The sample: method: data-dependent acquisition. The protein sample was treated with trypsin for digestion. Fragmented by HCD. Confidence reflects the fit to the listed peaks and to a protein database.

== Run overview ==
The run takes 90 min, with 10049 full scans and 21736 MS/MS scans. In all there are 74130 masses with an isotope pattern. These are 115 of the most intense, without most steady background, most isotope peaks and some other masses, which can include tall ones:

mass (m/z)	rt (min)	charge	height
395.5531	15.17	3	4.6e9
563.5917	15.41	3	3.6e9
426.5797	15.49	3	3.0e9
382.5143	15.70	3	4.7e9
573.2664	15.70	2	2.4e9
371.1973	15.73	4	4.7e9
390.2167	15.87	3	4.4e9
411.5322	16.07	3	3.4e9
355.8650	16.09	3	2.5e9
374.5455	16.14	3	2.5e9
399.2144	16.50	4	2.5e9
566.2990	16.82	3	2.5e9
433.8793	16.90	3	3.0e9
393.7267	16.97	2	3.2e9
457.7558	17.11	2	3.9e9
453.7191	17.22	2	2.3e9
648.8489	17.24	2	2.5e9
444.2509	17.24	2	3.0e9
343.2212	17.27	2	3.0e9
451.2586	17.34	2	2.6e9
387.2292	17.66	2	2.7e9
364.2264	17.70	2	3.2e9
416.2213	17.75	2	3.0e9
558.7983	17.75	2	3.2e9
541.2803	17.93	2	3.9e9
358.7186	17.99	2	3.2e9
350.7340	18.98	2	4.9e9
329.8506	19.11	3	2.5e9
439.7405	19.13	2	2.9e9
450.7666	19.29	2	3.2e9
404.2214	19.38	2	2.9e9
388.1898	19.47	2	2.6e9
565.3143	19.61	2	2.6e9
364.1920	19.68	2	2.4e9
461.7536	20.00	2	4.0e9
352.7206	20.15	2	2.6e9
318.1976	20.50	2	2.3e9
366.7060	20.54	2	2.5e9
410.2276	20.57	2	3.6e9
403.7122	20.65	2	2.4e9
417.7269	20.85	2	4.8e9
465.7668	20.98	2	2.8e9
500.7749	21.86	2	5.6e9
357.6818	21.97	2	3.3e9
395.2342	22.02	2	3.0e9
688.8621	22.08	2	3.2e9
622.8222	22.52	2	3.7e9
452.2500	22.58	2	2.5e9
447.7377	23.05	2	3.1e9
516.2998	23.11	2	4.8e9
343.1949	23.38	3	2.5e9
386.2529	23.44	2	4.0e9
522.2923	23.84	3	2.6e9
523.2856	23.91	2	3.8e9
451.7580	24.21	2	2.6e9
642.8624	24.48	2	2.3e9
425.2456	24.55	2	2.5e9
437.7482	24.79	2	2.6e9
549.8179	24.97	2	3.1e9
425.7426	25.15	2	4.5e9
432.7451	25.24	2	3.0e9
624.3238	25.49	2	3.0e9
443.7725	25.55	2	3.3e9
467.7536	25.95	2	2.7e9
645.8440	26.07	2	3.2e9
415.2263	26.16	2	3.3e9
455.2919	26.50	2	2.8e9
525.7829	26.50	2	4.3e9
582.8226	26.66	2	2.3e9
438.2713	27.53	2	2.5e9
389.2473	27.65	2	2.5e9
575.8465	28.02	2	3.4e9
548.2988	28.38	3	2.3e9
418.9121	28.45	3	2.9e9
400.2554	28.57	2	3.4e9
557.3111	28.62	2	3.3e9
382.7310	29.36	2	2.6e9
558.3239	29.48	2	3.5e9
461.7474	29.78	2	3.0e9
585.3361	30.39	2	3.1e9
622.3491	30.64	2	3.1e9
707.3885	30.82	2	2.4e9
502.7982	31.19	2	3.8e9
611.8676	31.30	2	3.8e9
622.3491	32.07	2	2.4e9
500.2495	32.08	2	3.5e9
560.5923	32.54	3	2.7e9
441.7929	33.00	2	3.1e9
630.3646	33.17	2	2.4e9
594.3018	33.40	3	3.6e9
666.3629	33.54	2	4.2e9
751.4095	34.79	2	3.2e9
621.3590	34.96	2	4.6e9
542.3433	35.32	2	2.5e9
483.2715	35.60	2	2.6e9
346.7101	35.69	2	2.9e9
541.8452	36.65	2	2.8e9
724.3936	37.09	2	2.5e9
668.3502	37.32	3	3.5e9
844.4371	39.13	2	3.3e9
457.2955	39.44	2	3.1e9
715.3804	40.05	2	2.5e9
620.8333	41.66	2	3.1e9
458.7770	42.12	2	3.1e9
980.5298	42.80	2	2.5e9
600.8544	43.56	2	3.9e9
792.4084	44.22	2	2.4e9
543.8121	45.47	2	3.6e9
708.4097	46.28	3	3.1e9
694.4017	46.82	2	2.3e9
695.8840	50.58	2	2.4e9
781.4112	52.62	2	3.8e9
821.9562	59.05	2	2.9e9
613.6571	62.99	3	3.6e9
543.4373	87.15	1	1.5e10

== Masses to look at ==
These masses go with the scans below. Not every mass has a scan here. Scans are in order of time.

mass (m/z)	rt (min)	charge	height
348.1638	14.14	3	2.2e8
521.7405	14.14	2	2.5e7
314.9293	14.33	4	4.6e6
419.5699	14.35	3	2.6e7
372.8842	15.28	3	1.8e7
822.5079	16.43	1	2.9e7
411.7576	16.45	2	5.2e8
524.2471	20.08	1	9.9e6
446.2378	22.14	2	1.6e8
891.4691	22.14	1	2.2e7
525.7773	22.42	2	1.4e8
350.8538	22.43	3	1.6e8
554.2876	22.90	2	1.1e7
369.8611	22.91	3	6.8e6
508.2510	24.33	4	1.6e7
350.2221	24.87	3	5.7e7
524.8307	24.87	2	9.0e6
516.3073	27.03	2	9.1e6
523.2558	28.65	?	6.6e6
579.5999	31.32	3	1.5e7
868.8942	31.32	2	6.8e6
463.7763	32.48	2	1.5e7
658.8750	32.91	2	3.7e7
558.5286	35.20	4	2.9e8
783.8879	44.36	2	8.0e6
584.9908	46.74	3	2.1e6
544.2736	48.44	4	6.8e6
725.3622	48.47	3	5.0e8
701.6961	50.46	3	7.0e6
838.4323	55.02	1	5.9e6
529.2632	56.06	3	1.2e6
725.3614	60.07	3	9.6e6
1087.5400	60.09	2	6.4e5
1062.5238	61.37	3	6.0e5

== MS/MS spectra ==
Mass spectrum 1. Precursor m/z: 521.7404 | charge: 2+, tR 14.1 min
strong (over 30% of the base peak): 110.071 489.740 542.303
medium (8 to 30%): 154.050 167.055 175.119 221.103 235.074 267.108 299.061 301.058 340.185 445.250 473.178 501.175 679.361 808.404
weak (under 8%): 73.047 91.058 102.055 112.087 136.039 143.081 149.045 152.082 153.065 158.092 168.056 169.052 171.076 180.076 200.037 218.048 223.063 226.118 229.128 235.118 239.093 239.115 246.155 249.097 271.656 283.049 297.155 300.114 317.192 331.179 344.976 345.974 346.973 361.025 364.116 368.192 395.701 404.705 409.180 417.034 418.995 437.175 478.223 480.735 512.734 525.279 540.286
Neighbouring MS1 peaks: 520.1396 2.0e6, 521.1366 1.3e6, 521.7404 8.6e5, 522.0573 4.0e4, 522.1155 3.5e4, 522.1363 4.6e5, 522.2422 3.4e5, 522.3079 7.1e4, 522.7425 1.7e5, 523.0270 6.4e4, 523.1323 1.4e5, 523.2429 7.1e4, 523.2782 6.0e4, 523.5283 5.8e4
Ranking:
#1 SM(+15.99)EHPGAAAR (0.99)
Fragment matches:
m/z 175.119: y1+
m/z 246.155: y2+
m/z 317.192: y3+
m/z 445.250: y5+
m/z 542.303: y6+
m/z 271.656: y6++
m/z 679.361: y7+
m/z 340.185: y7++
m/z 808.404: y8+
m/z 404.705: y8++
m/z 478.223: y9++
m/z 235.074: b2+
m/z 364.116: b3+
m/z 501.175: b4+
m/z 158.092: y1-NH3+
m/z 229.128: y2-NH3+
m/z 525.279: y6-NH3+
m/z 395.701: y8-H2O++
m/z 171.076: b2-CH4SO+
m/z 437.175: b4-CH4SO+
m/z 473.178: a4+
m/z 489.740: prec-CH4SO++
m/z 512.734: prec-H2O++
m/z 143.081: internal AA
m/z 226.118: internal PGA
m/z 235.118: internal HP
m/z 239.115: internal EH-CO
m/z 249.097: internal EH-H2O
m/z 267.108: internal EH
m/z 297.155: internal PGAA
m/z 368.192: internal PGAAA
m/z 102.055: imm E
m/z 110.071: imm H
m/z 112.087: imm R-NH3

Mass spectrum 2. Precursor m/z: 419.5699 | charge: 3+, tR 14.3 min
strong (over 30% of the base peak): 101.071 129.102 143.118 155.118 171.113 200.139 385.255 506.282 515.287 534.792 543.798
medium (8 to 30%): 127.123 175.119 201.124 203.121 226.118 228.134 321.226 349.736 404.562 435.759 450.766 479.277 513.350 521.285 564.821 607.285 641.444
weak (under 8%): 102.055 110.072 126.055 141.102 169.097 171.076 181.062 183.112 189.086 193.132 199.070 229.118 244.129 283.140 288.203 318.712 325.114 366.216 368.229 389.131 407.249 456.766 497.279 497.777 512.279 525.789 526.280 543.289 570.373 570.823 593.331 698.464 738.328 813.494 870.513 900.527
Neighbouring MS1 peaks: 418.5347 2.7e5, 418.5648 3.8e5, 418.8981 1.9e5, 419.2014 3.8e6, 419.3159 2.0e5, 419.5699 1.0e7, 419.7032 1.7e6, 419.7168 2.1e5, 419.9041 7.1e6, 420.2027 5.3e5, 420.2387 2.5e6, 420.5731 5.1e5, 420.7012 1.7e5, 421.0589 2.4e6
Ranking:
#1 AVESGDK(+57.02)KPLR (0.30)
#2 AVESGD(+57.02)KKPLR (0.25)
#3 AVESGDKK(+57.02)PLR (0.10)
#4 (+57.02)-AVESGDKKPLR (0.05)
Fragment matches (top candidate):
m/z 175.119: y1+
m/z 288.203: y2+
m/z 385.255: y3+
m/z 193.132: y3++
m/z 513.350: y4+
m/z 698.464: y5+
m/z 349.736: y5++
m/z 813.494: y6+
m/z 407.249: y6++
m/z 870.513: y7+
m/z 435.759: y7++
m/z 479.277: y8++
m/z 543.798: y9++
m/z 593.331: y10++
m/z 171.113: b2+
m/z 368.229: y3-NH3+
m/z 534.792: y9-H2O++
m/z 143.118: a2+
m/z 201.124: internal VE-CO
m/z 229.118: internal VE
m/z 389.131: internal ESGD
m/z 102.055: imm E

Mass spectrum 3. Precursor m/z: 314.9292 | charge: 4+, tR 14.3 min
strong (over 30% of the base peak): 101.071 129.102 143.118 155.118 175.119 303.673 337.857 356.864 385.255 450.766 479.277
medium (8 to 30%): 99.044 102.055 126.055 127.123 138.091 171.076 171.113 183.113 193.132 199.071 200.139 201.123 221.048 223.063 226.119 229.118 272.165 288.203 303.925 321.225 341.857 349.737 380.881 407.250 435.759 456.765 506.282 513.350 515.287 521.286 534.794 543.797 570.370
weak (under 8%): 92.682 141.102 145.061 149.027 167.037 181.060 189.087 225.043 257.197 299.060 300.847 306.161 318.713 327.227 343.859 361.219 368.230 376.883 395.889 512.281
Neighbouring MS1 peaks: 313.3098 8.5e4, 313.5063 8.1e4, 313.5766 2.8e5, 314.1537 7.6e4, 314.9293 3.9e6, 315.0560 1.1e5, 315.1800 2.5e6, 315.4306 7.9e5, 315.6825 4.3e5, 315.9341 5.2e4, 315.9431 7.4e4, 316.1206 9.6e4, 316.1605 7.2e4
Ranking:
#1 AVESGDK(+57.02)KPLR (0.30)
#2 AVESGD(+57.02)KKPLR (0.15)
#3 AVESGDKK(+57.02)PLR (0.15)
#4 (+57.02)-AVESGDKKPLR (0.05)
Fragment matches (top candidate):
m/z 175.119: y1+
m/z 288.203: y2+
m/z 385.255: y3+
m/z 193.132: y3++
m/z 513.350: y4+
m/z 349.737: y5++
m/z 407.250: y6++
m/z 435.759: y7++
m/z 479.277: y8++
m/z 543.797: y9++
m/z 395.889: y10+++
m/z 171.113: b2+
m/z 368.230: y3-NH3+
m/z 534.794: y9-H2O++
m/z 143.118: a2+
m/z 102.055: imm E

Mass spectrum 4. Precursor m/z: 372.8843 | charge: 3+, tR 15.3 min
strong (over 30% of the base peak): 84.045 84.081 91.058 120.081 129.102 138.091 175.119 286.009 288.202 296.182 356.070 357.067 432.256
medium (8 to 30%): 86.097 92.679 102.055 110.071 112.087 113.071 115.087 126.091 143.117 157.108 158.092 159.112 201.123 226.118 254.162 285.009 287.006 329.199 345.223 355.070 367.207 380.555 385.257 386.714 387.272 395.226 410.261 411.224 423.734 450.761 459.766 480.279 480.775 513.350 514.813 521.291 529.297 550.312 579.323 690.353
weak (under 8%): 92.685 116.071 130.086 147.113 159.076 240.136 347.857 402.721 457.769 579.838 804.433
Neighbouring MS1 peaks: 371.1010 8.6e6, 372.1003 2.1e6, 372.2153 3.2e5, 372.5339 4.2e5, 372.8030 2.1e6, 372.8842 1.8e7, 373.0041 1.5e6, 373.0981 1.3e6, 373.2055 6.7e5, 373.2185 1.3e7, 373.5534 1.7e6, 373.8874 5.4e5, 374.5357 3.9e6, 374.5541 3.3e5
Ranking:
#1 RRPQFSK(+42.01)R (0.90)
Fragment matches:
m/z 175.119: y1+
m/z 345.223: y2+
m/z 432.256: y3+
m/z 579.323: y4+
m/z 804.433: y6+
m/z 402.721: y6++
m/z 480.775: y7++
m/z 157.108: b2++
m/z 410.261: b3+
m/z 386.714: b6++
m/z 158.092: y1-NH3+
m/z 690.353: y5-NH3+
m/z 296.182: b2-NH3+
m/z 521.291: b4-NH3+
m/z 367.207: prec-NH3+++
m/z 84.045: imm Q-NH3
m/z 112.087: imm R-NH3
m/z 120.081: imm F
m/z 126.091: imm K(ac)-NH3
m/z 143.117: imm K(ac)

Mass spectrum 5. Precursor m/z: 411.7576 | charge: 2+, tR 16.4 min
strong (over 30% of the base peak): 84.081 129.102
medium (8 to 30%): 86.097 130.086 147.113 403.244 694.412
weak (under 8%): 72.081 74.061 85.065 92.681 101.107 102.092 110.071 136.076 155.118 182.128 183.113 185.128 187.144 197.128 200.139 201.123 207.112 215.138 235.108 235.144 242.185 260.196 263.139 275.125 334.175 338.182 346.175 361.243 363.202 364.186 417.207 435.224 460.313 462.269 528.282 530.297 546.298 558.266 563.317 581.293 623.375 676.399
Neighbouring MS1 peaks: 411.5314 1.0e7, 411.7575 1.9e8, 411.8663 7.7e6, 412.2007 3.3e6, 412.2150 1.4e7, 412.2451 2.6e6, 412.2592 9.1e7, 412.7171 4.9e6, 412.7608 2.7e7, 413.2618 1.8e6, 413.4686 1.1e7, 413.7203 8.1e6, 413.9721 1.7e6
Ranking:
#1 KAYVTLK (0.99)
Fragment matches:
m/z 147.113: y1+
m/z 260.196: y2+
m/z 361.243: y3+
m/z 460.313: y4+
m/z 623.375: y5+
m/z 694.412: y6+
m/z 200.139: b2+
m/z 363.202: b3+
m/z 462.269: b4+
m/z 563.317: b5+
m/z 676.399: b6+
m/z 129.102: y1-H2O+
m/z 130.086: y1-NH3+
m/z 242.185: y2-H2O+
m/z 182.128: b2-H2O+
m/z 183.113: b2-NH3+
m/z 346.175: b3-NH3+
m/z 101.107: a1+
m/z 403.244: prec-NH3++
m/z 334.175: internal AYV
m/z 364.186: internal YVT
m/z 435.224: internal AYVT
m/z 72.081: imm V
m/z 74.061: imm T
m/z 84.081: imm K-NH3
m/z 86.097: imm L/I
m/z 136.076: imm Y

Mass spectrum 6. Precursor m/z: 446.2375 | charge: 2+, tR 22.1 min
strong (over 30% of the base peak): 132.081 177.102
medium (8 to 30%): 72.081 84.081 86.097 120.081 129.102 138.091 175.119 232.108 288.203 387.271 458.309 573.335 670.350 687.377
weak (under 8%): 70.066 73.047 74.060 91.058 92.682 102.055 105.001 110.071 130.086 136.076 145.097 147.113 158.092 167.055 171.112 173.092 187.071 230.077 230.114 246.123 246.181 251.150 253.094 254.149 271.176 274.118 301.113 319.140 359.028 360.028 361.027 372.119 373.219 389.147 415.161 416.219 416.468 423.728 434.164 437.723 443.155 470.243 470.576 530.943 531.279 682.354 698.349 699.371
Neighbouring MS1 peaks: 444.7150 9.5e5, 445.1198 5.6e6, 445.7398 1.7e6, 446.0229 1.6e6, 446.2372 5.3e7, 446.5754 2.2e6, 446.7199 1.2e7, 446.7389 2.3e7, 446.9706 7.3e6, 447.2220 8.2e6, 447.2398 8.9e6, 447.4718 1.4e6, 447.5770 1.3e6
Ranking:
#1 (+57.02)-FNDAVIR (0.90)
Fragment matches:
m/z 175.119: y1+
m/z 288.203: y2+
m/z 387.271: y3+
m/z 458.309: y4+
m/z 573.335: y5+
m/z 687.377: y6+
m/z 319.140: b2+
m/z 434.164: b3+
m/z 158.092: y1-NH3+
m/z 271.176: y2-NH3+
m/z 670.350: y6-NH3+
m/z 177.102: a1+
m/z 437.723: prec-NH3++
m/z 171.112: internal AV
m/z 187.071: internal DA
m/z 230.077: internal ND
m/z 301.113: internal NDA
m/z 72.081: imm V
m/z 86.097: imm L/I
m/z 120.081: imm F

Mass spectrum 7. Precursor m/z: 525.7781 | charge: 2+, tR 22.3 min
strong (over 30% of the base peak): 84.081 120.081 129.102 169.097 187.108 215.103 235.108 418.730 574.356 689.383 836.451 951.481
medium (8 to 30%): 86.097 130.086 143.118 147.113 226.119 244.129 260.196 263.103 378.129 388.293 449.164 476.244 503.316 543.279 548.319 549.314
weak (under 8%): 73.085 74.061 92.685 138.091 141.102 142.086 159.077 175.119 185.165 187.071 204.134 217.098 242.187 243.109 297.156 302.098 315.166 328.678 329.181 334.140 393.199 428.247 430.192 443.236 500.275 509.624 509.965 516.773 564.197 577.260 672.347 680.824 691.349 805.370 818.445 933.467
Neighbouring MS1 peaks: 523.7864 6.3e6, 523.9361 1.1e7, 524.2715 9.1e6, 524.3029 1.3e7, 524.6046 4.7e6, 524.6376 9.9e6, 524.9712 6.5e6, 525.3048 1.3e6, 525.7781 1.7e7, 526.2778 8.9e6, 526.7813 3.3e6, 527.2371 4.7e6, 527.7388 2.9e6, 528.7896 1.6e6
Ranking:
#1 VDFDADKLK (0.99)
Fragment matches:
m/z 147.113: y1+
m/z 260.196: y2+
m/z 388.293: y3+
m/z 503.316: y4+
m/z 574.356: y5+
m/z 689.383: y6+
m/z 836.451: y7+
m/z 418.730: y7++
m/z 951.481: y8+
m/z 476.244: y8++
m/z 215.103: b2+
m/z 129.102: y1-H2O+
m/z 130.086: y1-NH3+
m/z 242.187: y2-H2O+
m/z 818.445: y7-H2O+
m/z 933.467: y8-H2O+
m/z 187.108: a2+
m/z 516.773: prec-H2O++
m/z 159.077: internal DA-CO
m/z 187.071: internal DA
m/z 235.108: internal DF-CO
m/z 244.129: internal DK
m/z 263.103: internal DF
m/z 302.098: internal DAD
m/z 315.166: internal ADK
m/z 334.140: internal FDA
m/z 378.129: internal DFD
m/z 428.247: internal ADKL
m/z 430.192: internal DADK
m/z 449.164: internal DFDA
m/z 84.081: imm K-NH3
m/z 86.097: imm L/I
m/z 120.081: imm F

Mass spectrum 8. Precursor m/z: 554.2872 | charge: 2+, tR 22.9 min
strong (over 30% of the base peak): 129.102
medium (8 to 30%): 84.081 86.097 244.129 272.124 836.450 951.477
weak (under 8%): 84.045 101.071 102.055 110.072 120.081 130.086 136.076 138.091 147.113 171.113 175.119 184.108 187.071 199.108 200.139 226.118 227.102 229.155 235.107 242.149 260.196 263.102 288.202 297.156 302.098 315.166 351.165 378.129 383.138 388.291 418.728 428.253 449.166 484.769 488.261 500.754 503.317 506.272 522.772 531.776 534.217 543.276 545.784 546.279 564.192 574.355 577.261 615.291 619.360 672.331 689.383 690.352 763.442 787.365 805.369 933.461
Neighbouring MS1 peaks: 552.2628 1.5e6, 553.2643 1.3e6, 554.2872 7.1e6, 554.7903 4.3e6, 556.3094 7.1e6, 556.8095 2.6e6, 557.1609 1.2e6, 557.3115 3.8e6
Compared with scan 7, the neutral mass is about 57.02 Da heavier. Recurring here: that scan's y2+, y3+, y4+, y5+, y6+, y7+, y7++ and y8+. Shifted by that mass: scan 7's b2+ to 272.124.
Ranking:
#1 (+57.02)-VDFDADKLK (0.85)
Fragment matches:
m/z 147.113: y1+
m/z 260.196: y2+
m/z 388.291: y3+
m/z 503.317: y4+
m/z 574.355: y5+
m/z 689.383: y6+
m/z 836.450: y7+
m/z 418.728: y7++
m/z 951.477: y8+
m/z 272.124: b2+
m/z 534.217: b4+
m/z 130.086: y1-NH3+
m/z 933.461: y8-H2O+
m/z 129.102: a1+
m/z 244.129: a2+
m/z 187.071: internal DA
m/z 235.107: internal DF-CO
m/z 263.102: internal DF
m/z 302.098: internal DAD
m/z 315.166: internal ADK
m/z 378.129: internal DFD
m/z 428.253: internal ADKL
m/z 449.166: internal DFDA
m/z 84.081: imm K-NH3
m/z 86.097: imm L/I
m/z 120.081: imm F

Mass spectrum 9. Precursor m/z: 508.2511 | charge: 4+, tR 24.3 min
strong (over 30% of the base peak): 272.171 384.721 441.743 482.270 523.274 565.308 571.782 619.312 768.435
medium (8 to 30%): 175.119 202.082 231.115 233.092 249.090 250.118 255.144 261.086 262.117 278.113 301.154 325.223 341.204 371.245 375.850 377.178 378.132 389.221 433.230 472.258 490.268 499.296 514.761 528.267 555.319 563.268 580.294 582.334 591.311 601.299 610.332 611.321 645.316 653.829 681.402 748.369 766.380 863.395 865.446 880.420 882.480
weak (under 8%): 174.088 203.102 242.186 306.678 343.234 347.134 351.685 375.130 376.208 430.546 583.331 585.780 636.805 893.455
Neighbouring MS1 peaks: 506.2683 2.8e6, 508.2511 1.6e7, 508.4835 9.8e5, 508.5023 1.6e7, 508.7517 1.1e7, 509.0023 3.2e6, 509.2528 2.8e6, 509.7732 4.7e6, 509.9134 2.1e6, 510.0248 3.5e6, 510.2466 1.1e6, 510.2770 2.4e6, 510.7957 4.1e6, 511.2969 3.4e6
Ranking: no confident match

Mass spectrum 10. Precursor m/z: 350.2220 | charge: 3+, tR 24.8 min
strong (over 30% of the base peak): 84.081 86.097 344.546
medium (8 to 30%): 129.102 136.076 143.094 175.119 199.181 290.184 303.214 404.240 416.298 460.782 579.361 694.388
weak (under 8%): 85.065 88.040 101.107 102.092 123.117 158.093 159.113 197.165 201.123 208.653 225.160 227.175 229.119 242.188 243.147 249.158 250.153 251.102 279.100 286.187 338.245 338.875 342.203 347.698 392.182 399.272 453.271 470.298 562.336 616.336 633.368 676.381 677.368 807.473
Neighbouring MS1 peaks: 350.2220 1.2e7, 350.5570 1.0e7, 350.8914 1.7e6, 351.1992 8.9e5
Ranking:
#1 KLLDYLKR (0.99)
Fragment matches:
m/z 175.119: y1+
m/z 303.214: y2+
m/z 416.298: y3+
m/z 208.653: y3++
m/z 579.361: y4+
m/z 290.184: y4++
m/z 694.388: y5+
m/z 347.698: y5++
m/z 807.473: y6+
m/z 404.240: y6++
m/z 460.782: y7++
m/z 242.188: b2+
m/z 470.298: b4+
m/z 158.093: y1-NH3+
m/z 286.187: y2-NH3+
m/z 399.272: y3-NH3+
m/z 562.336: y4-NH3+
m/z 676.381: y5-H2O+
m/z 677.368: y5-NH3+
m/z 225.160: b2-NH3+
m/z 338.245: b3-NH3+
m/z 453.271: b4-NH3+
m/z 616.336: b5-NH3+
m/z 101.107: a1+
m/z 344.546: prec-NH3+++
m/z 199.181: internal LL-CO
m/z 201.123: internal LD-CO
m/z 227.175: internal LL
m/z 229.119: internal LD
m/z 251.102: internal DY-CO
m/z 279.100: internal DY
m/z 342.203: internal LLD
m/z 392.182: internal LDY
m/z 84.081: imm K-NH3
m/z 86.097: imm L/I
m/z 88.040: imm D
m/z 136.076: imm Y

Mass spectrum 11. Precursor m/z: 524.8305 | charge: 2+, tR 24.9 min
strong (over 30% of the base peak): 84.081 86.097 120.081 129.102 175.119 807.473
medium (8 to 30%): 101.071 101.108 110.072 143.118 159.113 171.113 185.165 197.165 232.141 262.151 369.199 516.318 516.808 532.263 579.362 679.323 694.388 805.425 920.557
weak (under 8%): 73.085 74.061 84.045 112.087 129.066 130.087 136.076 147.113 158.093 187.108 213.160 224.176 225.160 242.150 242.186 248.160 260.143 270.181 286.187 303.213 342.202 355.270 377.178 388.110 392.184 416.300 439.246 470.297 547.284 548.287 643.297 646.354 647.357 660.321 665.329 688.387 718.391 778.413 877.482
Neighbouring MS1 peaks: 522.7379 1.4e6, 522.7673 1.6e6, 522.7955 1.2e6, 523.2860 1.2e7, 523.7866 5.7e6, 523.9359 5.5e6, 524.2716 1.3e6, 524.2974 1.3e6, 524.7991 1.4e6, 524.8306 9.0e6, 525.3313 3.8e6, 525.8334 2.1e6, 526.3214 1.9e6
Same neutral mass as scan 10, at another charge and at about the same time. Shared peaks include scan 10's b2+, b4+, y1+, y2+, y3+, y4+, y5+ and y6+.
Ranking:
#1 KLLDYLKR (0.99)
Fragment matches:
m/z 175.119: y1+
m/z 303.213: y2+
m/z 416.300: y3+
m/z 579.362: y4+
m/z 694.388: y5+
m/z 807.473: y6+
m/z 920.557: y7+
m/z 242.186: b2+
m/z 355.270: b3+
m/z 470.297: b4+
m/z 158.093: y1-NH3+
m/z 286.187: y2-NH3+
m/z 224.176: b2-H2O+
m/z 225.160: b2-NH3+
m/z 101.108: a1+
m/z 516.318: prec-NH3++
m/z 342.202: internal LLD
m/z 392.184: internal LDY
m/z 84.081: imm K-NH3
m/z 86.097: imm L/I
m/z 112.087: imm R-NH3
m/z 136.076: imm Y
Likely interfering peptide: GALSAVVADSR (2+), giving b2+ 129.066, b3+ 242.150, y2+ 262.151, y3+ 377.178, y5+ 547.284, y6+ 646.354

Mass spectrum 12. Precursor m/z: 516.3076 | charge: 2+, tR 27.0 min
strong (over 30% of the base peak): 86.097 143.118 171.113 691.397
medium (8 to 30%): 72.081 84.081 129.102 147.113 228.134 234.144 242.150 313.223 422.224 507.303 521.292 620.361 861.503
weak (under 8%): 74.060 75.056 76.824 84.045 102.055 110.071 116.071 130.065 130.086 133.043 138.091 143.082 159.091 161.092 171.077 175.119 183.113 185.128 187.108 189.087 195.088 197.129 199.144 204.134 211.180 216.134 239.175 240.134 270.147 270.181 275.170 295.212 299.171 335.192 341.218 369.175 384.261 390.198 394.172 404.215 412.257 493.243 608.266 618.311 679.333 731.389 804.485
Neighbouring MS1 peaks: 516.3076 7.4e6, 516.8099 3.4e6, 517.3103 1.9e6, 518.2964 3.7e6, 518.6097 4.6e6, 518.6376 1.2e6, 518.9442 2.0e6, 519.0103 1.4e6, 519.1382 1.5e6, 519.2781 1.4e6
Ranking:
#1 GLGIAVVSTSK (0.99)
Fragment matches:
m/z 147.113: y1+
m/z 234.144: y2+
m/z 335.192: y3+
m/z 422.224: y4+
m/z 521.292: y5+
m/z 620.361: y6+
m/z 691.397: y7+
m/z 804.485: y8+
m/z 861.503: y9+
m/z 171.113: b2+
m/z 228.134: b3+
m/z 341.218: b4+
m/z 412.257: b5+
m/z 129.102: y1-H2O+
m/z 130.086: y1-NH3+
m/z 216.134: y2-H2O+
m/z 404.215: y4-H2O+
m/z 143.118: a2+
m/z 313.223: a4+
m/z 384.261: a5+
m/z 507.303: prec-H2O++
m/z 161.092: internal ST-CO
m/z 171.077: internal ST-H2O
m/z 185.128: internal IA
m/z 187.108: internal VS
m/z 189.087: internal ST
m/z 199.144: internal VV
m/z 242.150: internal GIA
m/z 270.181: internal AVV
m/z 72.081: imm V
m/z 74.060: imm T
m/z 84.081: imm K-NH3
m/z 86.097: imm L/I

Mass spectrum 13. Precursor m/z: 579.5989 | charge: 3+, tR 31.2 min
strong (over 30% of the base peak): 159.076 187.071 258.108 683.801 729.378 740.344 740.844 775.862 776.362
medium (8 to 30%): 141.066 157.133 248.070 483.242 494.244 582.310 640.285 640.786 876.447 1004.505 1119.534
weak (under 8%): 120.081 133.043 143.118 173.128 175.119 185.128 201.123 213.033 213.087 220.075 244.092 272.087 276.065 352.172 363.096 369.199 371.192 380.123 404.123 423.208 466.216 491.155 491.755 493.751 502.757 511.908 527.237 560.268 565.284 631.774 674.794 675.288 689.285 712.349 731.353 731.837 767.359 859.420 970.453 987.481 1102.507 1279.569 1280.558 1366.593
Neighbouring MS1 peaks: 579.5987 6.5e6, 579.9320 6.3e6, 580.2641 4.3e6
Ranking:
#1 DAALSC(+57.02)DQFFVNH(+57.02)R (0.90)
Fragment matches:
m/z 175.119: y1+
m/z 369.199: y2+
m/z 483.242: y3+
m/z 582.310: y4+
m/z 729.378: y5+
m/z 876.447: y6+
m/z 1004.505: y7+
m/z 502.757: y7++
m/z 1119.534: y8+
m/z 560.268: y8++
m/z 1279.569: y9+
m/z 640.285: y9++
m/z 1366.593: y10+
m/z 683.801: y10++
m/z 740.344: y11++
m/z 775.862: y12++
m/z 187.071: b2+
m/z 258.108: b3+
m/z 371.192: b4+
m/z 352.172: y2-NH3+
m/z 466.216: y3-NH3+
m/z 565.284: y4-NH3+
m/z 712.349: y5-NH3+
m/z 859.420: y6-NH3+
m/z 987.481: y7-NH3+
m/z 494.244: y7-NH3++
m/z 1102.507: y8-NH3+
m/z 631.774: y9-NH3++
m/z 674.794: y10-H2O++
m/z 675.288: y10-NH3++
m/z 731.837: y11-NH3++
m/z 159.076: a2+
m/z 157.133: internal AL-CO
m/z 173.128: internal LS-CO
m/z 185.128: internal AL
m/z 201.123: internal LS
m/z 220.075: internal SC(+57.02)-CO
m/z 244.092: internal DQ
m/z 248.070: internal SC(+57.02)
m/z 276.065: internal C(+57.02)D
m/z 363.096: internal SC(+57.02)D
m/z 404.123: internal C(+57.02)DQ
m/z 491.155: internal SC(+57.02)DQ
m/z 120.081: imm F
m/z 133.043: imm C(cam)
m/z 640.786: y9++ iso1
m/z 740.844: y11++ iso1
m/z 776.362: y12++ iso1

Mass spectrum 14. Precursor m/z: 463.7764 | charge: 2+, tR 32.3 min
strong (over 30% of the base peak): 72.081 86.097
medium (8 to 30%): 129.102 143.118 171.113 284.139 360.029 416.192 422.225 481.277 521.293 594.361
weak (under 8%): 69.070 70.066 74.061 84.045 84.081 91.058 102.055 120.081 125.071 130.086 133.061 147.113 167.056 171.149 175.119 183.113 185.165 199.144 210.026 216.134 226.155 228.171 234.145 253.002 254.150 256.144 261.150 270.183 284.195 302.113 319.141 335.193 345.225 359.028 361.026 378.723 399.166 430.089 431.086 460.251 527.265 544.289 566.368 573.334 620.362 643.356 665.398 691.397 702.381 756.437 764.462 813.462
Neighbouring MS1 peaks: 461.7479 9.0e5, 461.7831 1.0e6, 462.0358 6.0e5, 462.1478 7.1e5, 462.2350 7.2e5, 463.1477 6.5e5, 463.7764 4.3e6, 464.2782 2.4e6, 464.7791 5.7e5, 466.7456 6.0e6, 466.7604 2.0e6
Ranking:
#1 LGIVKPWN (0.99)
Fragment matches:
m/z 133.061: y1+
m/z 319.141: y2+
m/z 416.192: y3+
m/z 544.289: y4+
m/z 643.356: y5+
m/z 756.437: y6+
m/z 378.723: y6++
m/z 813.462: y7+
m/z 171.113: b2+
m/z 284.195: b3+
m/z 302.113: y2-NH3+
m/z 399.166: y3-NH3+
m/z 527.265: y4-NH3+
m/z 143.118: a2+
m/z 226.155: internal KP
m/z 228.171: internal VK
m/z 256.144: internal PW-CO
m/z 270.183: internal GIV
m/z 284.139: internal PW
m/z 70.066: imm P
m/z 72.081: imm V
m/z 84.081: imm K-NH3
m/z 86.097: imm L/I

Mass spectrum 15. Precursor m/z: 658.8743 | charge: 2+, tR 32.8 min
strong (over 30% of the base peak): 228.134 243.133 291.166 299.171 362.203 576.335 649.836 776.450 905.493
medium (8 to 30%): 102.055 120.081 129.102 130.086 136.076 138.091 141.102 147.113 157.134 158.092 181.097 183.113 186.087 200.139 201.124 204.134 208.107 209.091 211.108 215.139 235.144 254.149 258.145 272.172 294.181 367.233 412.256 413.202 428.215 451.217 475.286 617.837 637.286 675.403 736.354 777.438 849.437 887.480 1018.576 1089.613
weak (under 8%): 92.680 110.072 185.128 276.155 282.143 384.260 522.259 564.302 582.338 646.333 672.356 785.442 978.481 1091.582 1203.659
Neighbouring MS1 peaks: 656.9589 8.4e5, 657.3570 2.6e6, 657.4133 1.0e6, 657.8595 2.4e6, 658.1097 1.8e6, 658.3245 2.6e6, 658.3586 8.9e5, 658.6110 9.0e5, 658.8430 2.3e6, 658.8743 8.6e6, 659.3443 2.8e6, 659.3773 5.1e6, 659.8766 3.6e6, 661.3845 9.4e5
Ranking: not identified

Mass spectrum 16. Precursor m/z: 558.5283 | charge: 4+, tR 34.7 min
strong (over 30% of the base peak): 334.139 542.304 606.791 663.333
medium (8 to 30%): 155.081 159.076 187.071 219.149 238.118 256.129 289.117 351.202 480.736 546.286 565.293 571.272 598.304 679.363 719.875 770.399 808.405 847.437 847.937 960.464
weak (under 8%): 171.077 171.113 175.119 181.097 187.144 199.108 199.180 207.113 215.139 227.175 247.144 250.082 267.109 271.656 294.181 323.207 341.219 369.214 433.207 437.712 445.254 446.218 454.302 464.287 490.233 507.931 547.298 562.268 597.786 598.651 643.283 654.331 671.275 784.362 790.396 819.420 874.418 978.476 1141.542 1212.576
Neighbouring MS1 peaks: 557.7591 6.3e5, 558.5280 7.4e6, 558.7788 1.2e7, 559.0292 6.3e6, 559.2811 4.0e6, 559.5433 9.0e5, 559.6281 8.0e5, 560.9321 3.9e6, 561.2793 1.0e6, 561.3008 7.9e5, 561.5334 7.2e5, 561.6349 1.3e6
Ranking: unassigned

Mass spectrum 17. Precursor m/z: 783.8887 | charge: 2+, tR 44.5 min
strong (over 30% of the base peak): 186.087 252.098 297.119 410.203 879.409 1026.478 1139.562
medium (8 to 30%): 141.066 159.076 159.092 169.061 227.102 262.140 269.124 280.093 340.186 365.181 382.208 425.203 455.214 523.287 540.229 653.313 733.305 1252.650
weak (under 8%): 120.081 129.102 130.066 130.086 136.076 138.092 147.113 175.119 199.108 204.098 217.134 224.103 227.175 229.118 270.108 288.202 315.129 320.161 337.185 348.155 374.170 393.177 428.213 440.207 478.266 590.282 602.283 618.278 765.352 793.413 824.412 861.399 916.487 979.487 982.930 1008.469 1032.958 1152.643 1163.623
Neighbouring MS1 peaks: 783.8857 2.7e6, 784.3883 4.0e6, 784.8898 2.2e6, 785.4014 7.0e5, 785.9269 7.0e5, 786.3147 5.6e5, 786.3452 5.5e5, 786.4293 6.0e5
Ranking:
#1 E(+57.02)QIIFPEIDYDK (0.70)
Fragment matches:
m/z 147.113: y1+
m/z 262.140: y2+
m/z 425.203: y3+
m/z 540.229: y4+
m/z 653.313: y5+
m/z 879.409: y7+
m/z 440.207: y7++
m/z 1026.478: y8+
m/z 1139.562: y9+
m/z 1252.650: y10+
m/z 315.129: b2+
m/z 428.213: b3+
m/z 129.102: y1-H2O+
m/z 130.086: y1-NH3+
m/z 861.399: y7-H2O+
m/z 1008.469: y8-H2O+
m/z 297.119: b2-H2O+
m/z 410.203: b3-H2O+
m/z 523.287: b4-H2O+
m/z 159.076: a1+
m/z 199.108: internal PE-CO
m/z 227.102: internal PE
m/z 227.175: internal II
m/z 229.118: internal ID
m/z 340.186: internal PEI
m/z 374.170: internal FPE
m/z 455.214: internal PEID
m/z 618.278: internal PEIDY
m/z 733.305: internal PEIDYD
m/z 120.081: imm F
m/z 136.076: imm Y

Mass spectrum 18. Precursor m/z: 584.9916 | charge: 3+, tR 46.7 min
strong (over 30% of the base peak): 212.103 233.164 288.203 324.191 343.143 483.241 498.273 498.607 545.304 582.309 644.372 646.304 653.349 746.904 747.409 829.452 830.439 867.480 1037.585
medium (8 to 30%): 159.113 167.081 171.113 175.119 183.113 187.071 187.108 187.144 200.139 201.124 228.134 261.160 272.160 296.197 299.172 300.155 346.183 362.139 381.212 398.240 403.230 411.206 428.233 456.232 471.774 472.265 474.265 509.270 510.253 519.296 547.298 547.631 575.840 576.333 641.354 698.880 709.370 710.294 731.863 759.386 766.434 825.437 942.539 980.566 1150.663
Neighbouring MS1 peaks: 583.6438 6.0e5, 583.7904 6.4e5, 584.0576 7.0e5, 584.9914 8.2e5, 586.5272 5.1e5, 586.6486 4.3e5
Ranking:
#1 IFPNMIGLTIAVHNGR (0.99)
Fragment matches:
m/z 175.119: y1+
m/z 346.183: y3+
m/z 483.241: y4+
m/z 582.309: y5+
m/z 653.349: y6+
m/z 766.434: y7+
m/z 867.480: y8+
m/z 980.566: y9+
m/z 1037.585: y10+
m/z 519.296: y10++
m/z 1150.663: y11+
m/z 575.840: y11++
m/z 641.354: y12++
m/z 746.904: y14++
m/z 498.273: y14+++
m/z 547.298: y15+++
m/z 261.160: b2+
m/z 233.164: a2+
m/z 272.160: internal GLT
m/z 343.143: internal PNM
m/z 498.607: y14+++ iso1
m/z 547.631: y15+++ iso1
m/z 747.409: y14++ iso1

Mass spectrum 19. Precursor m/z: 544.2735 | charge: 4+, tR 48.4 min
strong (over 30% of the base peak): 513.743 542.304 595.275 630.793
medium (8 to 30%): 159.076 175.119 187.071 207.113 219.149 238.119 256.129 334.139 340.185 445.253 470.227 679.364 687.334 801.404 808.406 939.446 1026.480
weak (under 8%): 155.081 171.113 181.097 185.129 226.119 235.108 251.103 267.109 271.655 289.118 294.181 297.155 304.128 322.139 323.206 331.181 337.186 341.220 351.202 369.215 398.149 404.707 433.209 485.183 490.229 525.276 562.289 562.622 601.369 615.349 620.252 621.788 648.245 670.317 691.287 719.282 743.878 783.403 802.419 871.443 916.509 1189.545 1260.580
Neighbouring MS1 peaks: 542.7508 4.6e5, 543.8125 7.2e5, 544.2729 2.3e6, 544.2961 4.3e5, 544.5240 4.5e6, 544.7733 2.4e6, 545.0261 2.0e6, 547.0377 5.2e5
Relative to scan 1, the neutral mass is about 1131.60 Da heavier. Shared peaks include that scan's y1+, y5+, y6+, y6++, y7+, y7++, y8+ and y8++.
Ranking:
#1 DAFVGPTLIAYSMEHPGAAAR (0.99)
Fragment matches:
m/z 175.119: y1+
m/z 445.253: y5+
m/z 542.304: y6+
m/z 271.655: y6++
m/z 679.364: y7+
m/z 340.185: y7++
m/z 808.406: y8+
m/z 404.707: y8++
m/z 939.446: y9+
m/z 470.227: y9++
m/z 1026.480: y10+
m/z 513.743: y10++
m/z 1189.545: y11+
m/z 595.275: y11++
m/z 1260.580: y12+
m/z 630.793: y12++
m/z 687.334: y13++
m/z 743.878: y14++
m/z 562.289: y16+++
m/z 871.443: y17++
m/z 187.071: b2+
m/z 334.139: b3+
m/z 433.209: b4+
m/z 490.229: b5+
m/z 525.276: y6-NH3+
m/z 621.788: y12-H2O++
m/z 670.317: b7-H2O+
m/z 783.403: b8-H2O+
m/z 159.076: a2+
m/z 155.081: internal GP
m/z 185.129: internal IA
m/z 207.113: internal AY-CO
m/z 226.119: internal PGA
m/z 235.108: internal AY
m/z 238.119: internal GPT-H2O
m/z 251.103: internal YS
m/z 256.129: internal GPT
m/z 267.109: internal EH
m/z 297.155: internal PGAA
m/z 304.128: internal AYS-H2O
m/z 322.139: internal AYS
m/z 369.215: internal GPTL
m/z 398.149: internal MEH
m/z 485.183: internal SMEH
m/z 562.622: y16+++ iso1

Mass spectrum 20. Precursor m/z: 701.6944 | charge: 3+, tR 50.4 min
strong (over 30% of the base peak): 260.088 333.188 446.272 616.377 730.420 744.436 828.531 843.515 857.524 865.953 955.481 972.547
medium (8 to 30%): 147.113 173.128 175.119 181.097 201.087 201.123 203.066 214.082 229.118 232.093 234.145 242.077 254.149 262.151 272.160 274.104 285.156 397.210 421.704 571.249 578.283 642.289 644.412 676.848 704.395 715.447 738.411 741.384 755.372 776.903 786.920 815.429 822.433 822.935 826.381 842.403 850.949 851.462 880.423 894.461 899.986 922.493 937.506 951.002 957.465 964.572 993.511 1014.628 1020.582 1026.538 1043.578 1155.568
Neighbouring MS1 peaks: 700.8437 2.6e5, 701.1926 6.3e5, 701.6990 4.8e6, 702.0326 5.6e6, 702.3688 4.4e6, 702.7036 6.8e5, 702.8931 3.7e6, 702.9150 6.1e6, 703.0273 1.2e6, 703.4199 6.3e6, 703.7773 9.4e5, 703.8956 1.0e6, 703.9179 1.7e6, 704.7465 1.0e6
Ranking:
#1 (+57.02)-SDLSADINEHLIVELYSK (0.60)
#2 SD(+57.02)LSADINEHLIVELYSK (0.15)
Fragment matches (top candidate):
m/z 147.113: y1+
m/z 234.145: y2+
m/z 397.210: y3+
m/z 738.411: y6+
m/z 964.572: y8+
m/z 786.920: y13++
m/z 822.433: y14++
m/z 865.953: y15++
m/z 922.493: y16++
m/z 260.088: b2+
m/z 242.077: b2-H2O+
m/z 232.093: a2+
m/z 822.935: y14++ iso1

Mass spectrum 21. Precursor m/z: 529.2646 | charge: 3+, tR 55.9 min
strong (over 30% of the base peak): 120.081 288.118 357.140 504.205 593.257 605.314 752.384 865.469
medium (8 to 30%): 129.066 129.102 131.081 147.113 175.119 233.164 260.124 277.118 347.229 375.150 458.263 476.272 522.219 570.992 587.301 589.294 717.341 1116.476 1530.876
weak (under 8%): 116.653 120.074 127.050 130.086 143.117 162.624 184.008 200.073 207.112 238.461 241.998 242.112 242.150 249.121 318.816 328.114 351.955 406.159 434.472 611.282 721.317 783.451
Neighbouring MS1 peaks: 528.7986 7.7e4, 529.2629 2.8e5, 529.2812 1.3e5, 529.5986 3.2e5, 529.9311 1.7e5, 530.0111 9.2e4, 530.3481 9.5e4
Ranking:
#1 (+57.02)-TESFAQLFEESLK (0.70)
Fragment matches:
m/z 147.113: y1+
m/z 347.229: y3+
m/z 476.272: y4+
m/z 605.314: y5+
m/z 752.384: y6+
m/z 865.469: y7+
m/z 288.118: b2+
m/z 375.150: b3+
m/z 522.219: b4+
m/z 593.257: b5+
m/z 721.317: b6+
m/z 129.102: y1-H2O+
m/z 130.086: y1-NH3+
m/z 458.263: y4-H2O+
m/z 587.301: y5-H2O+
m/z 357.140: b3-H2O+
m/z 504.205: b4-H2O+
m/z 131.081: a1+
m/z 260.124: a2+
m/z 242.150: internal QL
m/z 249.121: internal FE-CO
m/z 277.118: internal FE
m/z 406.159: internal FEE
m/z 120.081: imm F

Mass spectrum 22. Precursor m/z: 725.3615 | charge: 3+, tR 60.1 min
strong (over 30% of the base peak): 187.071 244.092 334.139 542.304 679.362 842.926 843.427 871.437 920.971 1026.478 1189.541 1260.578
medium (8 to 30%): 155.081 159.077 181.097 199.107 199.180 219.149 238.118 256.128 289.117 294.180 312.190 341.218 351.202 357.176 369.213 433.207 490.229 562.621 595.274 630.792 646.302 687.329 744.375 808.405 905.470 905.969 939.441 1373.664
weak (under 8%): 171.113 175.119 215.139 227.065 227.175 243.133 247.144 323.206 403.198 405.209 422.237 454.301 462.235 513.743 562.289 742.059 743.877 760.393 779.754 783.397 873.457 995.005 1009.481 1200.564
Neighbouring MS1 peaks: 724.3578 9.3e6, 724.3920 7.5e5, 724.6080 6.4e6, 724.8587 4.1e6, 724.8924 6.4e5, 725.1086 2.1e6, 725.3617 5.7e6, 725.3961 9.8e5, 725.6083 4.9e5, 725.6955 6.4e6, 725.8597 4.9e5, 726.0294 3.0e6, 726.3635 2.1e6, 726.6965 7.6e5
The same neutral mass as scan 19, at another charge, but 12 min later. The peaks in common include scan 19's y10++, y11+, y11++, y12+, y12++, y13++, y14++ and y17++.
Ranking:
#1 DAFVGPTLIAYSMEHPGAAAR (0.99)
Fragment matches:
m/z 175.119: y1+
m/z 542.304: y6+
m/z 679.362: y7+
m/z 808.405: y8+
m/z 939.441: y9+
m/z 1026.478: y10+
m/z 513.743: y10++
m/z 1189.541: y11+
m/z 595.274: y11++
m/z 1260.578: y12+
m/z 630.792: y12++
m/z 1373.664: y13+
m/z 687.329: y13++
m/z 743.877: y14++
m/z 842.926: y16++
m/z 871.437: y17++
m/z 920.971: y18++
m/z 187.071: b2+
m/z 334.139: b3+
m/z 433.207: b4+
m/z 490.229: b5+
m/z 783.397: b8-H2O+
m/z 159.077: a2+
m/z 462.235: a5+
m/z 155.081: internal GP
m/z 171.113: internal PT-CO
m/z 181.097: internal PT-H2O
m/z 199.107: internal PT
m/z 199.180: internal LI-CO
m/z 215.139: internal TL
m/z 219.149: internal FV-CO
m/z 227.175: internal LI
m/z 238.118: internal GPT-H2O
m/z 247.144: internal FV
m/z 256.128: internal GPT
m/z 294.180: internal PTL-H2O
m/z 312.190: internal PTL
m/z 369.213: internal GPTL
m/z 744.375: y14++ iso1
m/z 843.427: y16++ iso1

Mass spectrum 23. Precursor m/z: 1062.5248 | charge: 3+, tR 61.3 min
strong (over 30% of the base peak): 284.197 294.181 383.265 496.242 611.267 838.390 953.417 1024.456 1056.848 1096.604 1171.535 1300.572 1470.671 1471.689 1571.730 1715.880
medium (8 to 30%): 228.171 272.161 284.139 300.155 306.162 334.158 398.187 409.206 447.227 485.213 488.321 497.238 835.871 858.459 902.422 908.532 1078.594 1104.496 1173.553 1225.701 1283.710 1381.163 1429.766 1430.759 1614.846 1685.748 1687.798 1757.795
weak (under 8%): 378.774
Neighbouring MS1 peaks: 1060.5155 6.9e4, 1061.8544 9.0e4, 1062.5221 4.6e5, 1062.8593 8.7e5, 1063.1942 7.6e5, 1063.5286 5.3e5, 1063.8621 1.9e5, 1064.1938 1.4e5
Ranking:
#1 LGIVKPWNSTWFANTK(+42.01)EFADNLDSDFK (0.90)
Fragment matches:
m/z 294.181: y2+
m/z 409.206: y3+
m/z 496.242: y4+
m/z 611.267: y5+
m/z 838.390: y7+
m/z 953.417: y8+
m/z 1024.456: y9+
m/z 1171.535: y10+
m/z 1300.572: y11+
m/z 1470.671: y12+
m/z 1571.730: y13+
m/z 1685.748: y14+
m/z 284.197: b3+
m/z 383.265: b4+
m/z 908.532: b8+
m/z 1096.604: b10+
m/z 1429.766: b12+
m/z 1614.846: b14+
m/z 1715.880: b15+
m/z 858.459: b15++
m/z 1078.594: b10-H2O+
m/z 1056.848: prec-NH3+++
m/z 228.171: internal VK
m/z 272.161: internal TK(+42.01)
m/z 284.139: internal PW
m/z 300.155: internal K(+42.01)E
m/z 306.162: internal WF-CO
m/z 334.158: internal WF
m/z 485.213: internal PWNS
m/z 1430.759: b12+ iso1

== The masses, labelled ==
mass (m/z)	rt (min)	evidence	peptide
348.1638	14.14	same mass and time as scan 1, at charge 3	SM(+15.99)EHPGAAAR
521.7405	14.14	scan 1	SM(+15.99)EHPGAAAR
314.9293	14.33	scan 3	AVESGDK(+57.02)KPLR (only a guess)
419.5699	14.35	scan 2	AVESGDK(+57.02)KPLR (only a guess)
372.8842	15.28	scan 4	RRPQFSK(+42.01)R
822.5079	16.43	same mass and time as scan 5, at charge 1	KAYVTLK
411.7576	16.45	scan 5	KAYVTLK
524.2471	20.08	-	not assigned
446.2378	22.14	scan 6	(+57.02)-FNDAVIR
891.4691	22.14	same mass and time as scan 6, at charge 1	(+57.02)-FNDAVIR
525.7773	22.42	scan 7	VDFDADKLK
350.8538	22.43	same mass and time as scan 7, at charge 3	VDFDADKLK
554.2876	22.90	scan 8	(+57.02)-VDFDADKLK
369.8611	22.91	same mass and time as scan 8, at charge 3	(+57.02)-VDFDADKLK
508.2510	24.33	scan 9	not assigned
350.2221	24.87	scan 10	KLLDYLKR
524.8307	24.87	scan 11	KLLDYLKR
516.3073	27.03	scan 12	GLGIAVVSTSK
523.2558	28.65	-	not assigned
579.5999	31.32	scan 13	DAALSC(+57.02)DQFFVNH(+57.02)R
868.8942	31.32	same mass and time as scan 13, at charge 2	DAALSC(+57.02)DQFFVNH(+57.02)R
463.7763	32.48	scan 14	LGIVKPWN
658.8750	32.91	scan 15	not assigned
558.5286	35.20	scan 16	not assigned
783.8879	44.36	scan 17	E(+57.02)QIIFPEIDYDK (uncertain)
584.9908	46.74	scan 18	IFPNMIGLTIAVHNGR
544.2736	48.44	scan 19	DAFVGPTLIAYSMEHPGAAAR
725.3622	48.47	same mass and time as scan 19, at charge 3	DAFVGPTLIAYSMEHPGAAAR
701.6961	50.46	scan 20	(+57.02)-SDLSADINEHLIVELYSK (uncertain)
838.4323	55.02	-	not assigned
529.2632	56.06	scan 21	(+57.02)-TESFAQLFEESLK (uncertain)
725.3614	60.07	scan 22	DAFVGPTLIAYSMEHPGAAAR
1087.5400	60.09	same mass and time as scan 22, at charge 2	DAFVGPTLIAYSMEHPGAAAR
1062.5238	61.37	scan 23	LGIVKPWNSTWFANTK(+42.01)EFADNLDSDFK